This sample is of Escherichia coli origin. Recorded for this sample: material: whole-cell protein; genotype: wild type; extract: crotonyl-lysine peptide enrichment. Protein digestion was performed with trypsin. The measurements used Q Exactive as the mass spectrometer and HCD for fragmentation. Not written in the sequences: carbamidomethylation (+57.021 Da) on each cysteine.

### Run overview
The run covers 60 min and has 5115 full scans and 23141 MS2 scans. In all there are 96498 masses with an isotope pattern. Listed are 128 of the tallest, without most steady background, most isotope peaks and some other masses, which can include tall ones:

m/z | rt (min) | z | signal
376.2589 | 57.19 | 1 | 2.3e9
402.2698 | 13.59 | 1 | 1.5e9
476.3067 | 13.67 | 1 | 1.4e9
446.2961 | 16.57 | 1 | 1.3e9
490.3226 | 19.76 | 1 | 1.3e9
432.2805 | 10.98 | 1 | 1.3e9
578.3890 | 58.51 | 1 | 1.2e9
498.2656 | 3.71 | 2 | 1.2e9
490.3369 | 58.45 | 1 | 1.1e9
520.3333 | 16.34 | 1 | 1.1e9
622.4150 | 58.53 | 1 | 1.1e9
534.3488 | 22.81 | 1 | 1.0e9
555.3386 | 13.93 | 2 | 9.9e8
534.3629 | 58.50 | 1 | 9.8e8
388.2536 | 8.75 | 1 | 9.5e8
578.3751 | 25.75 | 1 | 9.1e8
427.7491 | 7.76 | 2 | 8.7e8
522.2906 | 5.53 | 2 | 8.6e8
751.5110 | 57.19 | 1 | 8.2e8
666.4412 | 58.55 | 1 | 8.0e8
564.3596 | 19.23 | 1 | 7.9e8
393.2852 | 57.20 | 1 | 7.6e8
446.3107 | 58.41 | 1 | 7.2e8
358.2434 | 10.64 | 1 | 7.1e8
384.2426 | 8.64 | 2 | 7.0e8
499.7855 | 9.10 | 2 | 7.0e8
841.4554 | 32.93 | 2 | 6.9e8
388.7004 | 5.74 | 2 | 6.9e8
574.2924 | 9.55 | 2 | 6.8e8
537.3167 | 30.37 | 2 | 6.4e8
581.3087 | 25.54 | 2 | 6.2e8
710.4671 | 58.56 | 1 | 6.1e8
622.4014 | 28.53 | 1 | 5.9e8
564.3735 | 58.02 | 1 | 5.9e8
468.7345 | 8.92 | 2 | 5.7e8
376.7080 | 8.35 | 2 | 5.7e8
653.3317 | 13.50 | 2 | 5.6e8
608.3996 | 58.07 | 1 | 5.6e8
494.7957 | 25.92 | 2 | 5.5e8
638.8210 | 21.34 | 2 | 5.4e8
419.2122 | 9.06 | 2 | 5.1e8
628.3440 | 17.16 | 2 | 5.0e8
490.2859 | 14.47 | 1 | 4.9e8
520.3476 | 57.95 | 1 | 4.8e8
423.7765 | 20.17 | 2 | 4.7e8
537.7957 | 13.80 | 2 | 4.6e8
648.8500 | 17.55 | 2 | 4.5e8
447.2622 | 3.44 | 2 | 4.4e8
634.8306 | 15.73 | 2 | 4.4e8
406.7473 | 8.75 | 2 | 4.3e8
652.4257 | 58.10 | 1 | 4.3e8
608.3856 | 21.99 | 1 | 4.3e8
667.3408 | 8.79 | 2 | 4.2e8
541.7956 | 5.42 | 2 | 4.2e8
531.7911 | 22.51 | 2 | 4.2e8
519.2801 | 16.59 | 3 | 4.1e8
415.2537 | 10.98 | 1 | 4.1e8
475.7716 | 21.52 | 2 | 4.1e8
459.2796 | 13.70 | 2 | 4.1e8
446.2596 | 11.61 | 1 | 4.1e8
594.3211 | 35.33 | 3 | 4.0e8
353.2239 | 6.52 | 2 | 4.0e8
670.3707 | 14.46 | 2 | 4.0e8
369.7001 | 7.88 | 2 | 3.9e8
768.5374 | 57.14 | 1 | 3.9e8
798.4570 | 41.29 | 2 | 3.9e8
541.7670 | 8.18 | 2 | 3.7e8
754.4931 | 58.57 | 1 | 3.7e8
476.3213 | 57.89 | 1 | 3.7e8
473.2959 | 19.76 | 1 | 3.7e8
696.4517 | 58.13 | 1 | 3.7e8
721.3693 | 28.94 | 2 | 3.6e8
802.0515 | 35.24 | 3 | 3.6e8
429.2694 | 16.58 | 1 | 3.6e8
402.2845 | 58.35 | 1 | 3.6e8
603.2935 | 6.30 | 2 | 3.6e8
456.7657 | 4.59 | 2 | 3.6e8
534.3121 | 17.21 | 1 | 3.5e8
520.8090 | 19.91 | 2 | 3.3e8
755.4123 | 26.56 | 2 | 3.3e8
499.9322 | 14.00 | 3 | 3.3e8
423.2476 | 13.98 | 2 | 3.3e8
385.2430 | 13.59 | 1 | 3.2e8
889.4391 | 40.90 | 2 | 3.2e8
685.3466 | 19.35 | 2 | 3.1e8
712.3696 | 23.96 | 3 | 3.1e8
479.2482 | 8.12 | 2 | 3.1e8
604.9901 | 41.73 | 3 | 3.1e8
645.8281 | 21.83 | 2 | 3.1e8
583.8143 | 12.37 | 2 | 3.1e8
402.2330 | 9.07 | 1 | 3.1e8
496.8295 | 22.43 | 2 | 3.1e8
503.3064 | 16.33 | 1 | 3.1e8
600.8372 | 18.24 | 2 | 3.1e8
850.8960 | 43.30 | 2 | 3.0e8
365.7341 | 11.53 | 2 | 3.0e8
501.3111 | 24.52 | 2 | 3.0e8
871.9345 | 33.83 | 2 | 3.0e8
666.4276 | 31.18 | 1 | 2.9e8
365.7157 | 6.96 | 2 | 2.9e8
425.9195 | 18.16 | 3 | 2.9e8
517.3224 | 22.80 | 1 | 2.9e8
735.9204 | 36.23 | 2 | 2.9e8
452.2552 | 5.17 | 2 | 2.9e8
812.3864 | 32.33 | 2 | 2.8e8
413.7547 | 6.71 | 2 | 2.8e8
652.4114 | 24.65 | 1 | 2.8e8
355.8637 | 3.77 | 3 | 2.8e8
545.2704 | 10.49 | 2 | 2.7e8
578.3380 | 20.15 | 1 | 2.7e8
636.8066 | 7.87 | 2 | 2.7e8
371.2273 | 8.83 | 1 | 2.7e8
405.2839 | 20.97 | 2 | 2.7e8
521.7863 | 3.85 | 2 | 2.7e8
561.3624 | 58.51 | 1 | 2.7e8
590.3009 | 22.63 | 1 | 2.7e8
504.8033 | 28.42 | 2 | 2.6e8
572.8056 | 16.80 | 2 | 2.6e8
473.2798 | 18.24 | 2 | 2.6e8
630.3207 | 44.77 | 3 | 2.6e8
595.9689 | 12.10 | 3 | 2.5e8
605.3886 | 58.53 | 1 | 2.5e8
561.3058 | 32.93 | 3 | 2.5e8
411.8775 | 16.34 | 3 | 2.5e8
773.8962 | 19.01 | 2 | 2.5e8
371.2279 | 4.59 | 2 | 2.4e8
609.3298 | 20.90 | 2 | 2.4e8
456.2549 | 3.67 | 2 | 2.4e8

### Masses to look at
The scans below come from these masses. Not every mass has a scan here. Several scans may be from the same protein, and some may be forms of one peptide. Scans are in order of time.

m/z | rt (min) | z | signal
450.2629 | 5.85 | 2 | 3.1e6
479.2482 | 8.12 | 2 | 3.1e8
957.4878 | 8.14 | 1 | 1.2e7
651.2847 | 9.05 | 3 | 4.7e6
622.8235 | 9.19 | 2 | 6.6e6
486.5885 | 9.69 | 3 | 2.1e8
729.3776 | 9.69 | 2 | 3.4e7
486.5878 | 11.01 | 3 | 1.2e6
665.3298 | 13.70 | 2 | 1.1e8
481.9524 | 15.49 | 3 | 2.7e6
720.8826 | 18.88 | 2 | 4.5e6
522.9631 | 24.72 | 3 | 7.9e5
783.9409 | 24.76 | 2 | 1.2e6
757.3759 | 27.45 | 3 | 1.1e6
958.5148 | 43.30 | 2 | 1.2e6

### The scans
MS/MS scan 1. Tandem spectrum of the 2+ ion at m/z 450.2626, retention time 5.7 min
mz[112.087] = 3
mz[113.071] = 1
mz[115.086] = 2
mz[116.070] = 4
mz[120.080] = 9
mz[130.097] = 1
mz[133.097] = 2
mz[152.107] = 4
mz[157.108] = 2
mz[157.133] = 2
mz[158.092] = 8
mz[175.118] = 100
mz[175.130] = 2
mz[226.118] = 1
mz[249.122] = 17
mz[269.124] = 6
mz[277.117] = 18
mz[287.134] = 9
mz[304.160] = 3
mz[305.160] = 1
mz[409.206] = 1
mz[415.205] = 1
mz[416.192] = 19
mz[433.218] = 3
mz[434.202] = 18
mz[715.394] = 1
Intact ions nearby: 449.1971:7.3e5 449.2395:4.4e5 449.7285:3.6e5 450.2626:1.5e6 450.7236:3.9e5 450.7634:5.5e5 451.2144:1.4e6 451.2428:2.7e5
Peak annotations:
157.13	a2
715.39	y6
ID: ALKEGVSK(cr)
Posterior probability: 0.35

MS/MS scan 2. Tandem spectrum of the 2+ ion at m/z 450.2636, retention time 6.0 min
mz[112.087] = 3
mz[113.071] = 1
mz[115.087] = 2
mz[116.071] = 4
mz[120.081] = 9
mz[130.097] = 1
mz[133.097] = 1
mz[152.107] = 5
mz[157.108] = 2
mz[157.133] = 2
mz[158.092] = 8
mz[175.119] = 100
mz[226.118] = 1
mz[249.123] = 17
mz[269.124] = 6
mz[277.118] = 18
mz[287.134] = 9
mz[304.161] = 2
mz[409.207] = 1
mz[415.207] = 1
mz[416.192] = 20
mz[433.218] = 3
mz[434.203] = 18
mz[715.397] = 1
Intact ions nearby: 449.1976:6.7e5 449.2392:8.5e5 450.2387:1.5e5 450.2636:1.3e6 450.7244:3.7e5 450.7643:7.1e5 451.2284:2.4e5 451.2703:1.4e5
Peak annotations:
157.13	a2
715.40	y6
ID: ALKEGVSK(cr)
Posterior probability: 0.35

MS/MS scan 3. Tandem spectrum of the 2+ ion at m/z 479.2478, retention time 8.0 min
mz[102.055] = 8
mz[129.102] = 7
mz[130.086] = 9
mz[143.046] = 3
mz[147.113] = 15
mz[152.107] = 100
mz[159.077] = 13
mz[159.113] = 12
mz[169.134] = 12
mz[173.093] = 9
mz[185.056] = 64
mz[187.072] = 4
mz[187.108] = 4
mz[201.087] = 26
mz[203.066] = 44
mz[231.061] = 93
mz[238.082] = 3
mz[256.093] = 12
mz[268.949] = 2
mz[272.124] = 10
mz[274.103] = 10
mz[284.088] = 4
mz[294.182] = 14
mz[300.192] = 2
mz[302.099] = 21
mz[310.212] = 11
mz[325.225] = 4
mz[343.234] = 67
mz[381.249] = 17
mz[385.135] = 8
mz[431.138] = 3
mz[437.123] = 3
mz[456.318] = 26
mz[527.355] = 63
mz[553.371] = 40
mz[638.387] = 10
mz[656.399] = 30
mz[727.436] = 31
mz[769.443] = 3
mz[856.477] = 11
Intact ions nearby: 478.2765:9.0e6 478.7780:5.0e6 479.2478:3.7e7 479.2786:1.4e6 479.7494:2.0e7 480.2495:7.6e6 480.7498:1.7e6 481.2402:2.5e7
Peak annotations:
231.06	b2
343.23	y2
527.36	y4
203.07	a2
727.44	y6
656.40	y5
456.32	y3
201.09	internal AE
302.10	b3
381.25	internal ALK(cr)
147.11	y1
159.08	internal DA-CO
310.21	internal LK(cr)
272.12	internal AEA
638.39	y5-H2O
274.10	a3
130.09	y1-NH3
173.09	internal AE-CO
102.06	immonium E
129.10	y1-H2O
284.09	b3-H2O
187.07	internal DA
325.23	y2-H2O
431.14	b4
ID: DDAEALK(cr)K
Posterior probability: 0.99

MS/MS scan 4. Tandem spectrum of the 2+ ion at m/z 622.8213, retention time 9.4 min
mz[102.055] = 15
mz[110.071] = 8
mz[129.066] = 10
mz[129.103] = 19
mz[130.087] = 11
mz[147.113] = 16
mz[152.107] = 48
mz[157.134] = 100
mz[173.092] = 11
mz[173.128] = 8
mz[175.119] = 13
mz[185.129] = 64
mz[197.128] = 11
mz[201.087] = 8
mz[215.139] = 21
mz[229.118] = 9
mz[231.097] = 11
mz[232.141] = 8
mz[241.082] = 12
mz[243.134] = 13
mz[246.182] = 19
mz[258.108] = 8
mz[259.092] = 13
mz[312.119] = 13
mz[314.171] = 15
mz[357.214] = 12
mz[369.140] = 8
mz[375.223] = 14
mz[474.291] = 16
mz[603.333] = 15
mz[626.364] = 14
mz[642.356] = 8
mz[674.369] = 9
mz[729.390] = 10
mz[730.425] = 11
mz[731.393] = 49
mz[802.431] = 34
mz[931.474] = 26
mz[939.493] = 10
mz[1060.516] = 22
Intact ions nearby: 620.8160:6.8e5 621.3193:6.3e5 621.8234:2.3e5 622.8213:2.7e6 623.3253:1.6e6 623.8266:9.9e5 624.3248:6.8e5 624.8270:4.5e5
Peak annotations:
157.13	a2
185.13	b2
731.39	y7
802.43	y8
931.47	y9
1060.52	y10
215.14	internal LE-CO
129.10	y1-H2O
246.18	y2
147.11	y1
474.29	y4
314.17	b3
603.33	y5
102.06	immonium E
375.22	y3
243.13	internal LE
259.09	internal EE
241.08	internal EE-H2O
357.21	y3-H2O
130.09	y1-NH3
173.09	internal EA-CO
231.10	internal EE-CO
129.07	internal AG
229.12	internal EV
674.37	y6
258.11	internal EAG
201.09	internal EA
ID: ALEEAGAEVEVK
Posterior probability: 0.99

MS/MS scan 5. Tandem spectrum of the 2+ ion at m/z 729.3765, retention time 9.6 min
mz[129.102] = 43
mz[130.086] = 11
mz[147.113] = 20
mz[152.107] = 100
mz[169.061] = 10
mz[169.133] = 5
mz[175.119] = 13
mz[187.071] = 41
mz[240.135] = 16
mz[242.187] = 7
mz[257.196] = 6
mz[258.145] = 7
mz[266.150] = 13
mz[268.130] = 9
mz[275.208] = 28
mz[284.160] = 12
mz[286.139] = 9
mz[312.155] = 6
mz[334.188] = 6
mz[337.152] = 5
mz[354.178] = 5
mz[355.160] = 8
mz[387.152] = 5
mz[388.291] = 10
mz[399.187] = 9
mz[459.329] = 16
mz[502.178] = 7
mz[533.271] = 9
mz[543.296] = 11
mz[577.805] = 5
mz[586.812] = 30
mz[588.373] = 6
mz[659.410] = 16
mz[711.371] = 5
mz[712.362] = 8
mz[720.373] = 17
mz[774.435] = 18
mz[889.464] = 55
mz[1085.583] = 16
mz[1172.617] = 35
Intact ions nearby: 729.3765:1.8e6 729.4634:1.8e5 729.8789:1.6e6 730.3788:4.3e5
Peak annotations:
889.46	y8
129.10	y1-H2O
187.07	b2
1172.62	y10
586.81	y10(2+)
275.21	y2
147.11	y1
774.44	y7
720.37	precursor-H2O(2+)
1085.58	y9
659.41	y6
459.33	y4
266.15	internal SK(cr)-H2O
284.16	internal SK(cr)
130.09	y1-NH3
543.30	y9(2+)
388.29	y3
169.06	b2-H2O
268.13	b3-H2O
286.14	b3
399.19	internal SK(cr)D
355.16	b4-H2O
242.19	internal LK
258.15	a3
257.20	y2-H2O
588.37	y5
312.16	internal K(cr)D
577.81	y10-H2O(2+)
387.15	internal DAEA
ID: EGVSK(cr)DDAEALKK
Posterior probability: 0.99

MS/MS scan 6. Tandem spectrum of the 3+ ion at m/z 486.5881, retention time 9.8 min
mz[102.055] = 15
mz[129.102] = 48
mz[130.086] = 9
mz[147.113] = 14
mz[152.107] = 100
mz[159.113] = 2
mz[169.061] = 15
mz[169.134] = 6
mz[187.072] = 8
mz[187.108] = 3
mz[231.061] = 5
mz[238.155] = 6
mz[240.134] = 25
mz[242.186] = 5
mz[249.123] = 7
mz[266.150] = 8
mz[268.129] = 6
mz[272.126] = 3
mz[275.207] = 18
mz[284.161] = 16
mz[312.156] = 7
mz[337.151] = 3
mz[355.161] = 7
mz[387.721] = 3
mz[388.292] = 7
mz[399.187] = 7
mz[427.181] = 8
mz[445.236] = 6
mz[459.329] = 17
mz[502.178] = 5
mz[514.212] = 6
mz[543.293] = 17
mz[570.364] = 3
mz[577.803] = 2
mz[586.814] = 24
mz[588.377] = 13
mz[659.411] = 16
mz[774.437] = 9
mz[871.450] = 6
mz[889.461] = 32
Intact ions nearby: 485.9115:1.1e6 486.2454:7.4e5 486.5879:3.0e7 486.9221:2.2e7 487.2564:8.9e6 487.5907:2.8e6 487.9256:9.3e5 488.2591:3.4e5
Same neutral mass as scan 5, in a different charge state and at about the same time. Recurring here: scan 5's y3, y4, y5, y6, y7, y8, y9(2+) and y10(2+).
Peak annotations:
129.10	y1-H2O
889.46	y8
586.81	y10(2+)
275.21	y2
459.33	y4
543.29	y9(2+)
284.16	internal SK(cr)
659.41	y6
102.06	a1
169.06	b2-H2O
147.11	y1
588.38	y5
130.09	y1-NH3
774.44	y7
187.07	b2
266.15	internal SK(cr)-H2O
427.18	b8-NH3(2+)
388.29	y3
312.16	internal K(cr)D
399.19	internal SK(cr)D
355.16	b4-H2O
871.45	y8-H2O
445.24	y8(2+)
268.13	b3-H2O
514.21	internal SK(cr)DD
231.06	internal DD
242.19	internal LK
570.36	y5-H2O
187.11	internal VS
387.72	y7(2+)
272.13	internal AEA
577.80	y10-H2O(2+)
159.11	internal VS-CO
ID: EGVSK(cr)DDAEALKK
Posterior probability: 0.99

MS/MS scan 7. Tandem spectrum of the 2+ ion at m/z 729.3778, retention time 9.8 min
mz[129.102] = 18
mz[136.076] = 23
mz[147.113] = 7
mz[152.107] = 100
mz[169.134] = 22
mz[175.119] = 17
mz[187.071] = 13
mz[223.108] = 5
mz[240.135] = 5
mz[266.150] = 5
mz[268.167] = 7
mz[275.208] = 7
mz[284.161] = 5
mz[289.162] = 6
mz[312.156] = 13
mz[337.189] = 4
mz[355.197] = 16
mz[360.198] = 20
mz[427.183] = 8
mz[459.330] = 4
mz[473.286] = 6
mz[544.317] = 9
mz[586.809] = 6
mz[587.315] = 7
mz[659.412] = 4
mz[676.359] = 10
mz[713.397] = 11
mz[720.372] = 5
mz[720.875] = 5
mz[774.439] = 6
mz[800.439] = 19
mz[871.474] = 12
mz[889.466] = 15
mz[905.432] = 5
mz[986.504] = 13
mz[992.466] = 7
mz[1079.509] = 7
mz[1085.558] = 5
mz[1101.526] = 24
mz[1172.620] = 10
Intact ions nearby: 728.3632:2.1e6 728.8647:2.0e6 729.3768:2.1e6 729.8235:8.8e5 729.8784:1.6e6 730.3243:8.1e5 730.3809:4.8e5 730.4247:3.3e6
The same neutral mass as scan 6, at another charge and at about the same time. Shared peaks include that scan's b2, y1, y2, y4, y6, y7, y8 and y10(2+).
Peak annotations:
129.10	y1-H2O
889.47	y8
187.07	b2
1172.62	y10
427.18	b8-NH3(2+)
147.11	y1
275.21	y2
587.32	y10(2+)+i
586.81	y10(2+)
774.44	y7
720.88	precursor-NH3(2+)
720.37	precursor-H2O(2+)
659.41	y6
459.33	y4
ID: EGVSK(cr)DDAEALKK
Posterior probability: 0.99

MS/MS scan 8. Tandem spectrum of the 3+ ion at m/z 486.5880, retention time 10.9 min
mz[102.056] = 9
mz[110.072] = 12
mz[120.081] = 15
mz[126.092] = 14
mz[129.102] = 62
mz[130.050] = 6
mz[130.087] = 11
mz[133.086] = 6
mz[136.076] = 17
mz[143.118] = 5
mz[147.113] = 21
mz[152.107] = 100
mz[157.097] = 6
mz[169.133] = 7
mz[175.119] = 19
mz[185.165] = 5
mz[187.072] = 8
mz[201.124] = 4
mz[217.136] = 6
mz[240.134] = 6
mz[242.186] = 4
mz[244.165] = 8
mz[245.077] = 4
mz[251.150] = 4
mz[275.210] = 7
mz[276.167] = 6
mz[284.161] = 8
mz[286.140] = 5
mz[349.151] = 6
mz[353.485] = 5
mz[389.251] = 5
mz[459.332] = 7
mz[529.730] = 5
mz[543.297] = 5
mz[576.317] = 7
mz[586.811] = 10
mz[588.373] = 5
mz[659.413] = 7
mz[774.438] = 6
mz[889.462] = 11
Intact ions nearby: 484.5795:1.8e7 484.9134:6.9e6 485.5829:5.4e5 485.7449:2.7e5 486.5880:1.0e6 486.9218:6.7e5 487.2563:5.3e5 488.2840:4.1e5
Same precursor as scan 6. Shared peaks include scan 6's y2, y4, y5, y6, y7, y8, y9(2+) and y10(2+).
Peak annotations:
129.10	y1-H2O
147.11	y1
130.09	y1-NH3
889.46	y8
586.81	y10(2+)
102.06	a1
187.07	b2
459.33	y4
659.41	y6
275.21	y2
774.44	y7
543.30	y9(2+)
588.37	y5
286.14	b3
ID: EGVSK(cr)DDAEALKK
Posterior probability: 0.99

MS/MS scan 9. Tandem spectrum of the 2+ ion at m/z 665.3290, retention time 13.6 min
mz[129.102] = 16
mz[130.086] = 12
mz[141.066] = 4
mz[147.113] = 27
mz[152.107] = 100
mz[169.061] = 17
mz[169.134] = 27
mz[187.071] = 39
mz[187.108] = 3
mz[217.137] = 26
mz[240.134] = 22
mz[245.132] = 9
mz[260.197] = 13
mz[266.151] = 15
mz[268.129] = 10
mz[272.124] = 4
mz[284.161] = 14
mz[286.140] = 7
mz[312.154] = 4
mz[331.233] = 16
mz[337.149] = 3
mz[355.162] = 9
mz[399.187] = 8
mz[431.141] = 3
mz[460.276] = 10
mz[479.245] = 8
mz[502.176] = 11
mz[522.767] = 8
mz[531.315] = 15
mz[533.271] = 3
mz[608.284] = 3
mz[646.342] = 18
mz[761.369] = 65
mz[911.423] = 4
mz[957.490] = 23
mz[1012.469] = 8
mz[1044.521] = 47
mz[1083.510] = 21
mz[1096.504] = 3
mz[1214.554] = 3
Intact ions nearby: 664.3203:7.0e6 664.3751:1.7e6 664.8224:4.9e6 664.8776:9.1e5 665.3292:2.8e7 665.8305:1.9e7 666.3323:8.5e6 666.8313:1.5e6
Relative to scan 5, the neutral mass is about 128.10 Da lighter. The peaks in common include that scan's b2, b3 and y1. Moved by the same mass: scan 5's y3 to 260.20 (y2 here), y4 to 331.23 (y3 here), y5 to 460.28 (y4 here), y6 to 531.32 (y5 here), y7 to 646.34 (y6 here).
Peak annotations:
761.37	y7
1044.52	y9
187.07	b2
147.11	y1
957.49	y8
646.34	y6
169.06	b2-H2O
331.23	y3
129.10	y1-H2O
531.32	y5
266.15	internal SK(cr)-H2O
284.16	internal SK(cr)
260.20	y2
130.09	y1-NH3
268.13	b3-H2O
460.28	y4
355.16	b4-H2O
522.77	y9(2+)
479.25	y8(2+)
399.19	internal SK(cr)D
286.14	b3
272.12	internal AEA
312.15	internal K(cr)D
431.14	internal DDAE
187.11	internal VS
ID: EGVSK(cr)DDAEALK
Posterior probability: 0.99

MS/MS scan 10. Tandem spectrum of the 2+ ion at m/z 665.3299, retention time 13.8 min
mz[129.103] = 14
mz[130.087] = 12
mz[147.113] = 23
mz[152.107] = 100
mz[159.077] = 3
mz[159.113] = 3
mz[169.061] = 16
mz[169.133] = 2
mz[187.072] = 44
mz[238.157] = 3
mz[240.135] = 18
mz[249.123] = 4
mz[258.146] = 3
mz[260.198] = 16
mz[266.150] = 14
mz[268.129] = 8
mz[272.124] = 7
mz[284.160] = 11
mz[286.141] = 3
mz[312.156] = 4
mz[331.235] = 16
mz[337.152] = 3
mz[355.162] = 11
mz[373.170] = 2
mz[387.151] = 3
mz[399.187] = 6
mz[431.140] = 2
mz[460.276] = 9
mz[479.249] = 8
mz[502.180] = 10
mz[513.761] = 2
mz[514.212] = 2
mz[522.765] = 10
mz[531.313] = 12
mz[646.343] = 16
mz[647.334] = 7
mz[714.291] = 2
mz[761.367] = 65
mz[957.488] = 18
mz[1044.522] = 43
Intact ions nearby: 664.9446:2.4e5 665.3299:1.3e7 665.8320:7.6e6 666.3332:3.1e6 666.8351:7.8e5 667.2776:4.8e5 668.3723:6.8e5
Same precursor as scan 9 and at about the same time. The peaks in common include that scan's y4, y5, y6, y7, y8, y8(2+), y9 and y9(2+).
Peak annotations:
761.37	y7
187.07	b2
1044.52	y9
147.11	y1
957.49	y8
169.06	b2-H2O
646.34	y6
260.20	y2
331.24	y3
129.10	y1-H2O
266.15	internal SK(cr)-H2O
531.31	y5
130.09	y1-NH3
284.16	internal SK(cr)
355.16	b4-H2O
522.77	y9(2+)
460.28	y4
268.13	b3-H2O
479.25	y8(2+)
272.12	internal AEA
399.19	internal SK(cr)D
312.16	internal K(cr)D
159.08	a2
258.15	a3
387.15	internal DAEA
286.14	b3
513.76	y9-H2O(2+)
373.17	b4
431.14	internal DDAE
514.21	internal SK(cr)DD
ID: EGVSK(cr)DDAEALK
Posterior probability: 0.99

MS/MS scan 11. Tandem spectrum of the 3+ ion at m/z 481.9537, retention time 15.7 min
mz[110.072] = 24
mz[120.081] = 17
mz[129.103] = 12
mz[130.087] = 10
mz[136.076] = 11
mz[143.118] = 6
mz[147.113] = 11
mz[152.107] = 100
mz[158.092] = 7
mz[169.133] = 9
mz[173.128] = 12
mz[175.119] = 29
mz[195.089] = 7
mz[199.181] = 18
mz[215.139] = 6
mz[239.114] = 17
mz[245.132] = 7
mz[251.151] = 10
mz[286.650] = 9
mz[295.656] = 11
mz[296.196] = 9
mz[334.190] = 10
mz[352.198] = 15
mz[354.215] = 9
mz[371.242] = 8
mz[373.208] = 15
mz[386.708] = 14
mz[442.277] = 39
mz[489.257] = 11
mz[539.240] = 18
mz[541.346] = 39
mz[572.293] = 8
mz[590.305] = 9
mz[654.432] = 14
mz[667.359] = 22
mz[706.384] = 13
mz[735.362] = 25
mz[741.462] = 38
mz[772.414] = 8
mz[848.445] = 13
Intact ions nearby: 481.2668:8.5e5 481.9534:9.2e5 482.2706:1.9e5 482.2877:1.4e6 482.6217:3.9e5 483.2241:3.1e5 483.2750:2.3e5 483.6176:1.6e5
Peak annotations:
541.35	y4
442.28	y3
741.46	y6
175.12	y1
110.07	immonium H
239.11	b2
352.20	b3
654.43	y5
386.71	b7-H2O(2+)
295.66	b5(2+)
489.26	b4
334.19	b3-H2O
251.15	internal HL
286.65	b5-H2O(2+)
354.22	y2-NH3
590.31	b5
371.24	y2
572.29	b5-H2O
772.41	b7-H2O
158.09	y1-NH3
245.13	b4(2+)
215.14	internal TL
ID: THLHTLSLVAK(cr)R
Posterior probability: 0.99

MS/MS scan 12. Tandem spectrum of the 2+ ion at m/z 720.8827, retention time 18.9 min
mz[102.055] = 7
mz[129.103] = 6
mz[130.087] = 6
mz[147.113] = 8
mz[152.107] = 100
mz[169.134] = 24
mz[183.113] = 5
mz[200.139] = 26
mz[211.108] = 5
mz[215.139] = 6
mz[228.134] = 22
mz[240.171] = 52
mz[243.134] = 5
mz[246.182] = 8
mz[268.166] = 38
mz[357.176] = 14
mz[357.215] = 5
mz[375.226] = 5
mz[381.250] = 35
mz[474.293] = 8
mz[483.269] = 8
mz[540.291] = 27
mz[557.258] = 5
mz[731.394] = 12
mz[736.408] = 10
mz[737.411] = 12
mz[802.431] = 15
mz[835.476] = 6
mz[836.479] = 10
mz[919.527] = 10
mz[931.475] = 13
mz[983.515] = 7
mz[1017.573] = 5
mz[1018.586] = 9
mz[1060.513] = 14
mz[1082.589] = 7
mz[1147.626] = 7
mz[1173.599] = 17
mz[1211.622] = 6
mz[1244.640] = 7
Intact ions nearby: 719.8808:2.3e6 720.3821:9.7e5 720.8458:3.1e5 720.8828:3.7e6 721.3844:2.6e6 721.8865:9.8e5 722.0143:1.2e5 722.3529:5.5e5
Relative to scan 4, this peptide measures about 196.12 Da heavier. Recurring here: scan 4's y1, y2, y3, y4, y7, y8, y9 and y10. Shifted by that mass: scan 4's b2 to 381.25 (b3 here).
Peak annotations:
240.17	a2
268.17	b2
381.25	b3
169.13	a1
1173.60	y11
802.43	y8
357.18	internal GAEV
1060.51	y10
931.48	y9
731.39	y7
147.11	y1
246.18	y2
474.29	y4
102.06	immonium E
1244.64	y12
215.14	internal LE-CO
130.09	y1-NH3
129.10	y1-H2O
375.23	y3
243.13	internal LE
357.22	y3-H2O
ID: K(cr)ALEEAGAEVEVK
Posterior probability: 0.99

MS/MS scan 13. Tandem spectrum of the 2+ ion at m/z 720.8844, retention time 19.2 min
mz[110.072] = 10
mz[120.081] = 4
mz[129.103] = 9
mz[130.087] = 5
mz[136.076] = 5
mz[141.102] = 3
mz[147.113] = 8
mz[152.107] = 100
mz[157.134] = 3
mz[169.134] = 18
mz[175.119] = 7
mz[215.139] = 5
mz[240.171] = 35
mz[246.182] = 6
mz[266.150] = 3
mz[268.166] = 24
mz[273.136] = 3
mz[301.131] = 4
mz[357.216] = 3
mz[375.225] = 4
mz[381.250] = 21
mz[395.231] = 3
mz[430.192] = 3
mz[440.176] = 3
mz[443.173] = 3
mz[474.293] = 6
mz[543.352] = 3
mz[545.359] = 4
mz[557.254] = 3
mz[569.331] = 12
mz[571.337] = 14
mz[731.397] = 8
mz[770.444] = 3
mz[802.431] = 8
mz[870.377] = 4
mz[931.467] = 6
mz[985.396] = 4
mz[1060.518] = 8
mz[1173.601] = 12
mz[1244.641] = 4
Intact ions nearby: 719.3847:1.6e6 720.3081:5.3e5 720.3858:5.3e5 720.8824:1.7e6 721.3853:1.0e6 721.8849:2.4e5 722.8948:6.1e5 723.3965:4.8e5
Same precursor as scan 12 and at about the same time. Recurring here: that scan's y3, y4, y7, y8, y9, y10, y11 and y12.
Peak annotations:
240.17	a2
268.17	b2
381.25	b3
169.13	a1
1173.60	y11
129.10	y1-H2O
1060.52	y10
731.40	y7
147.11	y1
802.43	y8
474.29	y4
931.47	y9
246.18	y2
130.09	y1-NH3
375.23	y3
1244.64	y12
357.22	y3-H2O
ID: K(cr)ALEEAGAEVEVK
Posterior probability: 0.99

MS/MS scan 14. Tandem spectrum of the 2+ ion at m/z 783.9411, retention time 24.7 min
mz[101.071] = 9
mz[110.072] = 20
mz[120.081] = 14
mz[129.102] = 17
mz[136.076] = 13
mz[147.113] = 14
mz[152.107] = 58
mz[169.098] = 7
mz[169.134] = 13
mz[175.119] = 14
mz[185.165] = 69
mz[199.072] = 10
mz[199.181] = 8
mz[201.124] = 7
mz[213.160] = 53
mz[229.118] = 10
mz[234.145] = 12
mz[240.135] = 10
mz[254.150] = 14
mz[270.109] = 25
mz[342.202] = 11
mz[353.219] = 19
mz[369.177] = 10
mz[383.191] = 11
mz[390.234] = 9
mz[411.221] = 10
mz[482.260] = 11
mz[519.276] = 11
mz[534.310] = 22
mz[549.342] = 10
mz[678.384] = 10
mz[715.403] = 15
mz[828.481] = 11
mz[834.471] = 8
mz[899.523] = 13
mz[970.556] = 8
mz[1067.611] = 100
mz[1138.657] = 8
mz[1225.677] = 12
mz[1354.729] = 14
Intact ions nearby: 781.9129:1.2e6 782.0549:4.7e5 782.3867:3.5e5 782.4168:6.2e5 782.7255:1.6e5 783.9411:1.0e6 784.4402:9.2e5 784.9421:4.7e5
Peak annotations:
1067.61	y10
185.17	a2
213.16	b2
534.31	y10(2+)
353.22	internal PAAL
129.10	y1-H2O
715.40	y6
147.11	y1
1354.73	y13
899.52	y8
1225.68	y12
234.15	y2
519.28	y5
482.26	b5-H2O
342.20	b3
828.48	y7
383.19	internal K(cr)EG
229.12	internal VE
678.38	internal PAALK(cr)E
240.14	internal APA
411.22	b4-H2O
549.34	internal PAALK(cr)
390.23	y4
970.56	y9
834.47	b9-H2O
1138.66	y11
201.12	internal VE-CO
169.10	internal AP
ID: LVESAPAALK(cr)EGVSK
Posterior probability: 0.90

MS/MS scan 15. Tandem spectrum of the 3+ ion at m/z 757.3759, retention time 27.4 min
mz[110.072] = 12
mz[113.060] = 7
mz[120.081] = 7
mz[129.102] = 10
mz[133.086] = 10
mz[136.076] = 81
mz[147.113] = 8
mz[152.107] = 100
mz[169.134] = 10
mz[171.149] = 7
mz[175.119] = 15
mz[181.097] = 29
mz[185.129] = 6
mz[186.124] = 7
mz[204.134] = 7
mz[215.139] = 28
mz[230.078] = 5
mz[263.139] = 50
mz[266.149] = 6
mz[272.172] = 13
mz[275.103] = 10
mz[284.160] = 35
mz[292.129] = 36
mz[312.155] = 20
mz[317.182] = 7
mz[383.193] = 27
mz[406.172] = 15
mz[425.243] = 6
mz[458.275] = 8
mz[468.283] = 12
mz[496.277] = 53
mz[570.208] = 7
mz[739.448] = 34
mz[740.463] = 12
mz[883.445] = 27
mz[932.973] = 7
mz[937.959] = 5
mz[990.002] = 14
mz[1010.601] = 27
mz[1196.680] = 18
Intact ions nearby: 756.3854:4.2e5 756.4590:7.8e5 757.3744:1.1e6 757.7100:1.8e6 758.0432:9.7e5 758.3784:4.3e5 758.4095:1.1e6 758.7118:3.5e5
Peak annotations:
136.08	immonium Y
292.13	b2
739.45	y6
1010.60	y9
883.45	y16(2+)
1196.68	y10
175.12	y1
406.17	b3
990.00	y18(2+)
110.07	immonium H
468.28	y8-H2O(2+)
275.10	b2-NH3
932.97	y17(2+)
ID: YQNVGGGCTHWGTIPSK(cr)ALR
Posterior probability: 0.90

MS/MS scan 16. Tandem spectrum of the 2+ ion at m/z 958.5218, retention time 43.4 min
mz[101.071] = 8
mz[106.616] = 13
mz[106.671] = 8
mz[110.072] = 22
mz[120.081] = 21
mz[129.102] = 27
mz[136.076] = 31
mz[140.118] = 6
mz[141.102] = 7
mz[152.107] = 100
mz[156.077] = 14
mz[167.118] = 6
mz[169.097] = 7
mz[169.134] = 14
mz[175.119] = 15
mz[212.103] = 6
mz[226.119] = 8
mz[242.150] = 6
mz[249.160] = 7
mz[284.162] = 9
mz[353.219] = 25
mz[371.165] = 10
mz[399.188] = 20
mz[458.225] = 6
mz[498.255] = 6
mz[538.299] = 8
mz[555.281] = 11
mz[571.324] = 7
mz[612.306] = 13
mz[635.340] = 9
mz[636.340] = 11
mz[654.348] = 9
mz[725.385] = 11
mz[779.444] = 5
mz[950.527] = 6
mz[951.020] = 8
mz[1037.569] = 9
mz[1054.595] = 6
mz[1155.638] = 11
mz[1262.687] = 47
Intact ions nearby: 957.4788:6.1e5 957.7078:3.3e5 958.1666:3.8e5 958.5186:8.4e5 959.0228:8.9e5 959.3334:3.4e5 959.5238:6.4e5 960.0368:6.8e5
Peak annotations: none made
ID: none found

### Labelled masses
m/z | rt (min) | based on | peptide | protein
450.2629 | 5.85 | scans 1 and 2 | ALKEGVSK(cr) (only a guess) | rplL, if the peptide is right
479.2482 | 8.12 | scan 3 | DDAEALK(cr)K | rplL
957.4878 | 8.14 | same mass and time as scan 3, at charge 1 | DDAEALK(cr)K | rplL
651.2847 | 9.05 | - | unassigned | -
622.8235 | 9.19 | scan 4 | ALEEAGAEVEVK | rplL
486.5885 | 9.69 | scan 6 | EGVSK(cr)DDAEALKK | rplL
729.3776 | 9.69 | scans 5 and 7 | EGVSK(cr)DDAEALKK | rplL
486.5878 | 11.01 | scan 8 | EGVSK(cr)DDAEALKK | rplL
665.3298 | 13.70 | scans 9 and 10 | EGVSK(cr)DDAEALK | rplL
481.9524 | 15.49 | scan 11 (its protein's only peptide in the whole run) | THLHTLSLVAK(cr)R | ptsN (rests on one peptide)
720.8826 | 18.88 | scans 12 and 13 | K(cr)ALEEAGAEVEVK | rplL
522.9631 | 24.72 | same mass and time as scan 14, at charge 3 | LVESAPAALK(cr)EGVSK | rplL
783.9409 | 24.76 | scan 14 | LVESAPAALK(cr)EGVSK | rplL
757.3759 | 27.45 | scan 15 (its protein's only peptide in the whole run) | YQNVGGGCTHWGTIPSK(cr)ALR | sthA (rests on one peptide)
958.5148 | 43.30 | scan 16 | unassigned | -

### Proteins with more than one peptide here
- Scans 3, 4, 5, 6, 7, 8, 9, 10, 12, 13 and 14: 6 peptides of Large ribosomal subunit protein bL12 (rplL, P0A7K4). These scans cover residues 87-121 of its 121 residues. Scans 1 and 2 may belong here too.